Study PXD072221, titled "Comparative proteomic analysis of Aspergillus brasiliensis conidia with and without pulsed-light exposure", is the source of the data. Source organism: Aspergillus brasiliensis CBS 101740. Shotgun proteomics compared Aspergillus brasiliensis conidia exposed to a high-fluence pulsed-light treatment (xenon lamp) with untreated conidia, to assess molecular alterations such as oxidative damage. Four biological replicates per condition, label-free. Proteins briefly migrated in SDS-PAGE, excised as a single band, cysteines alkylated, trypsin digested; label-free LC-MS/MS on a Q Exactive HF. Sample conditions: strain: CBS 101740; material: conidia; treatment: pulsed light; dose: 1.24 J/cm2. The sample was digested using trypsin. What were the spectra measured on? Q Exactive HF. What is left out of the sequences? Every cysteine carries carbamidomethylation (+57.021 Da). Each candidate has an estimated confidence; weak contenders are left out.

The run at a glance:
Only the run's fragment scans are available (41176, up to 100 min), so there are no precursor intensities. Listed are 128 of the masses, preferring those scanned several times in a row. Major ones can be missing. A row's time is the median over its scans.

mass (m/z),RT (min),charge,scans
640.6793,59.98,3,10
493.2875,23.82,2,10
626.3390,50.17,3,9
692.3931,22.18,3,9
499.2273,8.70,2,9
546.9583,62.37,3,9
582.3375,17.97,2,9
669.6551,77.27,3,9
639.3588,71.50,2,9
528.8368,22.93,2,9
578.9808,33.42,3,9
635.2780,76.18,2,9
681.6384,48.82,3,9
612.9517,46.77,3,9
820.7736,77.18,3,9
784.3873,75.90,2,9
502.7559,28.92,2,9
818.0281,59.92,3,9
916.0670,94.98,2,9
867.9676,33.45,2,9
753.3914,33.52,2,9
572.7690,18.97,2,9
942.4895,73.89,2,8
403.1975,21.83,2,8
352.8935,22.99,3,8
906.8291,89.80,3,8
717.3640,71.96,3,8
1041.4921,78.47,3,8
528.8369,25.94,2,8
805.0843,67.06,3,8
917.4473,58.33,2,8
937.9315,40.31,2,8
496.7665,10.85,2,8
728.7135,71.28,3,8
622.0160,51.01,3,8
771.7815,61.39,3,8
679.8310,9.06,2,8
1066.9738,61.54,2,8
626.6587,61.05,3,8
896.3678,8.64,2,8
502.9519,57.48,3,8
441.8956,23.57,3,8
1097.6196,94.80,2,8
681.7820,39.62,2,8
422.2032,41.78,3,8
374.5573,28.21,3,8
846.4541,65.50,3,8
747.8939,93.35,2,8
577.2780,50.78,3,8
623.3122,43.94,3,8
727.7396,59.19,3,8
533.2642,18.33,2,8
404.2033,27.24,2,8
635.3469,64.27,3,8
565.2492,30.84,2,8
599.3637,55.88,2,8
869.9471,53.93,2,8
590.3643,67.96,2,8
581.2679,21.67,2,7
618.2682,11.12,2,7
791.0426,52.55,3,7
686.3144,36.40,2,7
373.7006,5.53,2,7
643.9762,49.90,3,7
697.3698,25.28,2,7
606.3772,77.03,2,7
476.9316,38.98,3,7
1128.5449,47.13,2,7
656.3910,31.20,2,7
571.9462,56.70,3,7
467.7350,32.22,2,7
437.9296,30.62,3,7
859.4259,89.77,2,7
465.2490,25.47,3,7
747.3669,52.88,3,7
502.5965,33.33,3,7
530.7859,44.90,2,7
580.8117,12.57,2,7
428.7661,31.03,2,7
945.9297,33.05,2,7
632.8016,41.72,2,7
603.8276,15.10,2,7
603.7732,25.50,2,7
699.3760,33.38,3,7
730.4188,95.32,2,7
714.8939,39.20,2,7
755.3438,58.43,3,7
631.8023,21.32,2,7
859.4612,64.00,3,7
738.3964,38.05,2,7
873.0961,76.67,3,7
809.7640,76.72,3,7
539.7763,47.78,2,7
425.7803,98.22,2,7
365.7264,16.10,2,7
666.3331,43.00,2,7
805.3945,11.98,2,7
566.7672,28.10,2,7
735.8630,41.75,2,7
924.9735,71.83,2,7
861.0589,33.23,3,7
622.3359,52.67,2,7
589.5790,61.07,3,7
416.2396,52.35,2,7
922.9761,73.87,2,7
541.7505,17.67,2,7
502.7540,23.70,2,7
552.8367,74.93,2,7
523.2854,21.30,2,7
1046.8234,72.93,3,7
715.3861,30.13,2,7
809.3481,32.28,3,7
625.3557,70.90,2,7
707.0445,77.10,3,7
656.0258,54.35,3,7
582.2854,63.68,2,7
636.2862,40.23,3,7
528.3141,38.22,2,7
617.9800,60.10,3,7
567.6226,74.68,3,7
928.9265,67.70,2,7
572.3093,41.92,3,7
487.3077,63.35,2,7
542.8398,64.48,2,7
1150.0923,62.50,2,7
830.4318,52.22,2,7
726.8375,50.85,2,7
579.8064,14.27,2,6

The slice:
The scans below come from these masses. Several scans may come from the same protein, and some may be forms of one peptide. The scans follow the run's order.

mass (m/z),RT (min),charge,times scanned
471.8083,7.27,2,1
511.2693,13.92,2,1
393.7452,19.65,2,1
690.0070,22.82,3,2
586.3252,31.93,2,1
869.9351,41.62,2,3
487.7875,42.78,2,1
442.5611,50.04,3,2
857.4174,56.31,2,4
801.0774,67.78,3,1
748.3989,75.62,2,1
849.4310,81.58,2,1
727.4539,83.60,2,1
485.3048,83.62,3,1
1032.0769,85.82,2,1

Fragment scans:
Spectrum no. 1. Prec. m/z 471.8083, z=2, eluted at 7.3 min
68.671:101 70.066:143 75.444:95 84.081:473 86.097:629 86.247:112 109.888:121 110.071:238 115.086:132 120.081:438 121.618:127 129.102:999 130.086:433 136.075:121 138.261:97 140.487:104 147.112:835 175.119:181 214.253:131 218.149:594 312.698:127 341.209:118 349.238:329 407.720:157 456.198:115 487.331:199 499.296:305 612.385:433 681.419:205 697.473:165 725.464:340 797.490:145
Sequence: KRVDIIAK
Conf.: leaning
Source protein: Ribosomal protein L32e (ASPBRDRAFT_162626, A0A1L9U5G0), if the peptide is right
Peaks accounted for: 147.112 (y1), 218.149 (y2), 499.296 (b4), 612.385 (b5), 725.464 (b6), 129.102 (y1-H2O), 130.086 (y1-NH3), 797.490 (y7-NH3), 697.473 (a6), 84.081 (Imm-K-NH3), 86.097 (Imm-L/I)

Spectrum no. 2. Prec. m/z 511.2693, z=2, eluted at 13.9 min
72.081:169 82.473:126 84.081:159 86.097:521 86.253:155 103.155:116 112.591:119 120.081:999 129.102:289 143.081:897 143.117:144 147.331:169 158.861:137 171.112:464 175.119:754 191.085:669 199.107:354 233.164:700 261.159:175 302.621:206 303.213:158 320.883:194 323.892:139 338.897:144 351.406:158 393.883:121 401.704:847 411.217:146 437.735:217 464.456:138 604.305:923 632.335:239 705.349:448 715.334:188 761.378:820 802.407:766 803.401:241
Sequence: FLEEAEKR
Conf.: confident
Source protein: Probable threonine--tRNA ligase, cytoplasmic (ASPBRDRAFT_171794, A0A1L9USN9)
Peaks accounted for: 175.119 (y1), 303.213 (y2), 632.335 (y5), 761.378 (y6), 437.735 (y7^2), 261.159 (b2), 233.164 (a2), 84.081 (Imm-K-NH3), 86.097 (Imm-L/I), 120.081 (Imm-F)

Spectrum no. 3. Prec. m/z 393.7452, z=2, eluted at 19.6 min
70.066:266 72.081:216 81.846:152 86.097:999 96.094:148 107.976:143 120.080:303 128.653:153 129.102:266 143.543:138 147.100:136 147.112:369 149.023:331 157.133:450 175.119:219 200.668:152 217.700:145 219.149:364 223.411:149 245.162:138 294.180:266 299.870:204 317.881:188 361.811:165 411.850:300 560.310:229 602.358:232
Sequence: no reliable match

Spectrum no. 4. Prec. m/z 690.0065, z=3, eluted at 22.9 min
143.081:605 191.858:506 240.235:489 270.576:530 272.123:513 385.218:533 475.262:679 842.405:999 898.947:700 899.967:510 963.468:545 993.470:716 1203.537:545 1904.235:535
Sequence: AAELAGRPVPASQDDDGAATR
Conf.: fairly confident
Source protein: Actin cytoskeleton-regulatory complex protein PAN1 (ASPBRDRAFT_59463, A0A1L9U4R9)
Peaks accounted for: 475.262 (y5), 842.405 (y17^2), 898.947 (y18^2), 963.468 (y19^2), 143.081 (b2), 272.123 (b3)

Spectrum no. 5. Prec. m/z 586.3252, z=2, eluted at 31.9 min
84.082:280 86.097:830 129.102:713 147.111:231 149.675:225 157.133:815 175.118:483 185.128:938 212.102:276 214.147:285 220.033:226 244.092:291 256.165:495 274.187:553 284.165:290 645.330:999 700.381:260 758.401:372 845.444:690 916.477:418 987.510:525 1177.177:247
Sequence: AIAASIGAQDVR
Conf.: confident
Source protein: Phosphoribosylformylglycinamidine synthase (ASPBRDRAFT_118215, A0A1L9UVU0)
Peaks accounted for: 175.118 (y1), 274.187 (y2), 645.330 (y6), 758.401 (y7), 845.444 (y8), 916.477 (y9), 987.510 (y10), 185.128 (b2), 256.165 (b3), 157.133 (a2), 244.092 (internal QD), 86.097 (Imm-L/I)

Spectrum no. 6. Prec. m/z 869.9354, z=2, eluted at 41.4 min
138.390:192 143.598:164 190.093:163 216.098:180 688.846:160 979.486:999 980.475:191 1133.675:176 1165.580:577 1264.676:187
Sequence: TGGASTVSVPQESSLYR
Conf.: fairly confident
Source protein: Phosphotransferase (ASPBRDRAFT_129535, A0A1L9UE40)
Peaks accounted for: 979.486 (y8), 1165.580 (y10), 1264.676 (y11), 216.098 (b3)

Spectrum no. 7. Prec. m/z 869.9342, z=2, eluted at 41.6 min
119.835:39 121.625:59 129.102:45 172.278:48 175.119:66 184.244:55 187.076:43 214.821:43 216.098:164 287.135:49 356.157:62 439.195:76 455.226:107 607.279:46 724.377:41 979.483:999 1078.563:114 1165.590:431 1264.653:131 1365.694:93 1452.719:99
The same precursor as scan 6 and at about the same time. The peaks in common include that scan's b3, y8, y10 and y11.
Sequence: TGGASTVSVPQESSLYR
Conf.: confident
Source protein: Phosphotransferase (ASPBRDRAFT_129535, A0A1L9UE40)
Peaks accounted for: 175.119 (y1), 979.483 (y8), 1078.563 (y9), 1165.590 (y10), 1264.653 (y11), 1365.694 (y12), 1452.719 (y13), 216.098 (b3), 287.135 (b4), 356.157 (b5-H2O)

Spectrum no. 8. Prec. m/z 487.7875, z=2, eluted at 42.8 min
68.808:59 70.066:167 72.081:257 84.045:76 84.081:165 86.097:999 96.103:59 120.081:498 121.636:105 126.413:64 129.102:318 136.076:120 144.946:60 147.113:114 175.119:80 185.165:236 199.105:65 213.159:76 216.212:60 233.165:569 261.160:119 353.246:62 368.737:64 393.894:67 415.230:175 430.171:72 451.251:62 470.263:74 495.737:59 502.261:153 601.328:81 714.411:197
Sequence: FILVSPNGK
Conf.: confident
Source protein: Phosphatidate phosphatase APP1 catalytic domain-containing protein (ASPBRDRAFT_56468, A0A1L9UGA2)
Peaks accounted for: 147.113 (y1), 415.230 (y4), 502.261 (y5), 601.328 (y6), 714.411 (y7), 261.160 (b2), 129.102 (y1-H2O), 233.165 (a2), 185.165 (internal LV-CO), 213.159 (internal LV), 70.066 (Imm-P), 72.081 (Imm-V), 84.081 (Imm-K-NH3), 86.097 (Imm-L/I), 120.081 (Imm-F)

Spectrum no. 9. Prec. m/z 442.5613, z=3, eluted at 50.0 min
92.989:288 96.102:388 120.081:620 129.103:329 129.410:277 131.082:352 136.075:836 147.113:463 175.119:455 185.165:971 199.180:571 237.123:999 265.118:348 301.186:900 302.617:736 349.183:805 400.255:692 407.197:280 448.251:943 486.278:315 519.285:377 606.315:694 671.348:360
Sequence: TYAAEIASAVSSR
Conf.: confident
Source protein: Ribosomal protein L32e (ASPBRDRAFT_162626, A0A1L9U5G0)
Peaks accounted for: 175.119 (y1), 349.183 (y3), 448.251 (y4), 519.285 (y5), 606.315 (y6), 265.118 (b2), 407.197 (b4), 237.123 (a2), 136.075 (Imm-Y)

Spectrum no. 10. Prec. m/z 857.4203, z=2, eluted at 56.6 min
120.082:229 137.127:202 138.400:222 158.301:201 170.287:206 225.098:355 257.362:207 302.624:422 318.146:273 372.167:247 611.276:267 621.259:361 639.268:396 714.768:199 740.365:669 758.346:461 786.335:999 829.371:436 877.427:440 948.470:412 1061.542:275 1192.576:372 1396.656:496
Sequence: no peptide assigned

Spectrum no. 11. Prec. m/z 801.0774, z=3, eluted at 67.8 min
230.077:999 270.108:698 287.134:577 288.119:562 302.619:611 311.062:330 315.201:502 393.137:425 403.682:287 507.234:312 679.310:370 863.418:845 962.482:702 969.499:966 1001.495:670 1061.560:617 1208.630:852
Sequence: TGQLQQYNFIFVVGASEKESR
Conf.: fairly confident
Source protein: Probable threonine--tRNA ligase, cytoplasmic (ASPBRDRAFT_171794, A0A1L9USN9)
Peaks accounted for: 863.418 (y8), 962.482 (y9), 1061.560 (y10), 1208.630 (y11), 1001.495 (y17^2), 287.134 (b3), 270.108 (b3-NH3), 288.119 (internal ASE)

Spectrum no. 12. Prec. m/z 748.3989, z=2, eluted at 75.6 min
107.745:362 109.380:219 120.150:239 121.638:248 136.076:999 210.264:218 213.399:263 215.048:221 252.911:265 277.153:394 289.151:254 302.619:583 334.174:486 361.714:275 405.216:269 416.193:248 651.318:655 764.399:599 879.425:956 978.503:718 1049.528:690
Sequence: GLYLAVDLGGTNFR
Conf.: fairly confident
Source protein: Phosphotransferase (ASPBRDRAFT_129535, A0A1L9UE40)
Peaks accounted for: 651.318 (y6), 764.399 (y7), 879.425 (y8), 978.503 (y9), 1049.528 (y10), 334.174 (b3), 277.153 (internal LY), 136.076 (Imm-Y)

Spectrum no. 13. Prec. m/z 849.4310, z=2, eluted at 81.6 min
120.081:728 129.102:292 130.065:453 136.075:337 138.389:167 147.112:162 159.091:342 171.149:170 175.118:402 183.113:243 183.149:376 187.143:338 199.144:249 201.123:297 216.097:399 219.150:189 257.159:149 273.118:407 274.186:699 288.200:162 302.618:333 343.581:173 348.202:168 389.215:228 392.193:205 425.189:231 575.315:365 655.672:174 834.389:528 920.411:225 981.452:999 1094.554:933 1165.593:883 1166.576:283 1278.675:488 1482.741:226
Sequence: SQGFLALFSGDTGEIR
Conf.: confident
Source protein: RuvB-like helicase (ASPBRDRAFT_193598, A0A1L9UTQ0)
Peaks accounted for: 175.118 (y1), 288.200 (y2), 575.315 (y5), 834.389 (y8), 981.452 (y9), 1094.554 (y10), 1165.593 (y11), 1278.675 (y12), 1482.741 (y14), 216.097 (b2), 273.118 (b3), 389.215 (internal GFLA), 120.081 (Imm-F)

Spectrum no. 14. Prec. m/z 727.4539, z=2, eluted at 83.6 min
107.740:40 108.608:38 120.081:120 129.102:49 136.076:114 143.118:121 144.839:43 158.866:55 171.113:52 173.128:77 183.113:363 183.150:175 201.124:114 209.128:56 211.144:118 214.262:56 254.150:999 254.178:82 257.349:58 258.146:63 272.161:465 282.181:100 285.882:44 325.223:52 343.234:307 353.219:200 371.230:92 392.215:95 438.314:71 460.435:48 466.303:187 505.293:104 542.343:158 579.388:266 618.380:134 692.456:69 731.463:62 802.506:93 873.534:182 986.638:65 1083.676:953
Sequence: LSAVPLAAILLSTGK
Conf.: confident
Source protein: Phosphotransferase (ASPBRDRAFT_129535, A0A1L9UE40)
Peaks accounted for: 392.215 (y4), 505.293 (y5), 618.380 (y6), 731.463 (y7), 802.506 (y8), 873.534 (y9), 986.638 (y10), 1083.676 (y11), 542.343 (y11^2), 201.124 (b2), 272.161 (b3), 371.230 (b4), 129.102 (y1-H2O), 183.113 (b2-H2O), 254.150 (b3-H2O), 353.219 (b4-H2O), 173.128 (a2), 343.234 (a4), 143.118 (internal AV-CO), 171.113 (internal AV), 183.150 (internal PL-CO), 211.144 (internal PL), 258.146 (internal SAV), 282.181 (internal PLA), 466.303 (internal PLAAI), 579.388 (internal PLAAIL)

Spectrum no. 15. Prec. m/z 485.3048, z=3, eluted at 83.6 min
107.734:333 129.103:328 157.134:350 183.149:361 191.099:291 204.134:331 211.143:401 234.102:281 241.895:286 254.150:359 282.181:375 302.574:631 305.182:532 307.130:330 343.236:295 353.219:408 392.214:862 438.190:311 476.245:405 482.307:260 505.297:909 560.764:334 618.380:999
Same neutral mass as scan 14, in a different charge state and at about the same time. Recurring here: scan 14's y4, y5 and y6.
Sequence: LSAVPLAAILLSTGK
Conf.: fairly confident
Source protein: Phosphotransferase (ASPBRDRAFT_129535, A0A1L9UE40)
Peaks accounted for: 204.134 (y2), 305.182 (y3), 392.214 (y4), 505.297 (y5), 618.380 (y6), 129.103 (y1-H2O), 254.150 (b3-H2O), 353.219 (b4-H2O), 183.149 (internal PL-CO), 211.143 (internal PL), 282.181 (internal PLA)

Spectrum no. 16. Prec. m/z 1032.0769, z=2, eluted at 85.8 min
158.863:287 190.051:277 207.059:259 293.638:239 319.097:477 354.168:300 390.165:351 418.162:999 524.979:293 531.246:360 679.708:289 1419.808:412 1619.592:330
Sequence: [Acetyl]-M[Oxidation]EVLLGITGKDFVILAASK
Conf.: fairly confident
Source protein: Proteasome subunit beta (ASPBRDRAFT_44239, A0A1L9UI24)
Peaks accounted for: 1419.808 (y14), 190.051 (b1), 319.097 (b2), 418.162 (b3), 531.246 (b4), 390.165 (a3)

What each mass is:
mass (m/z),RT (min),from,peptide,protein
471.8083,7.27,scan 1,KRVDIIAK (uncertain),"Ribosomal protein L32e (A0A1L9U5G0), if the peptide is right"
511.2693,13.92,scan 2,FLEEAEKR,"Probable threonine--tRNA ligase, cytoplasmic (A0A1L9USN9)"
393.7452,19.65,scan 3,not assigned,-
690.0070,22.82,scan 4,AAELAGRPVPASQDDDGAATR,Actin cytoskeleton-regulatory complex protein PAN1 (A0A1L9U4R9)
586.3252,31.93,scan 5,AIAASIGAQDVR,Phosphoribosylformylglycinamidine synthase (A0A1L9UVU0)
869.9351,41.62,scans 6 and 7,TGGASTVSVPQESSLYR,Phosphotransferase (A0A1L9UE40)
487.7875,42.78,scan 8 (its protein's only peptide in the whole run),FILVSPNGK,Phosphatidate phosphatase APP1 catalytic domain-containing protein (A0A1L9UGA2) (rests on one peptide)
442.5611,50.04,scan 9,TYAAEIASAVSSR,Ribosomal protein L32e (A0A1L9U5G0)
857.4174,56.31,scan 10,not assigned,-
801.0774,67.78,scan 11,TGQLQQYNFIFVVGASEKESR,"Probable threonine--tRNA ligase, cytoplasmic (A0A1L9USN9)"
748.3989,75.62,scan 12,GLYLAVDLGGTNFR,Phosphotransferase (A0A1L9UE40)
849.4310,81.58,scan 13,SQGFLALFSGDTGEIR,RuvB-like helicase (A0A1L9UTQ0)
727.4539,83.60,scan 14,LSAVPLAAILLSTGK,Phosphotransferase (A0A1L9UE40)
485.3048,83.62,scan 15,LSAVPLAAILLSTGK,Phosphotransferase (A0A1L9UE40)
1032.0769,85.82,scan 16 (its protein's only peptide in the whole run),[Acetyl]-M[Oxidation]EVLLGITGKDFVILAASK,Proteasome subunit beta (A0A1L9UI24) (rests on one peptide)

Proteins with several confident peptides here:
- Scans 2 and 11: 2 peptides of Probable threonine--tRNA ligase, cytoplasmic (ASPBRDRAFT_171794, A0A1L9USN9). These scans cover residues 291-298 and 658-678 of its 719 residues.
- Scans 6, 7, 12, 14 and 15: 3 peptides of Phosphotransferase (ASPBRDRAFT_129535, A0A1L9UE40). These scans cover residues 62-75, 333-349 and 407-421 of its 495 residues.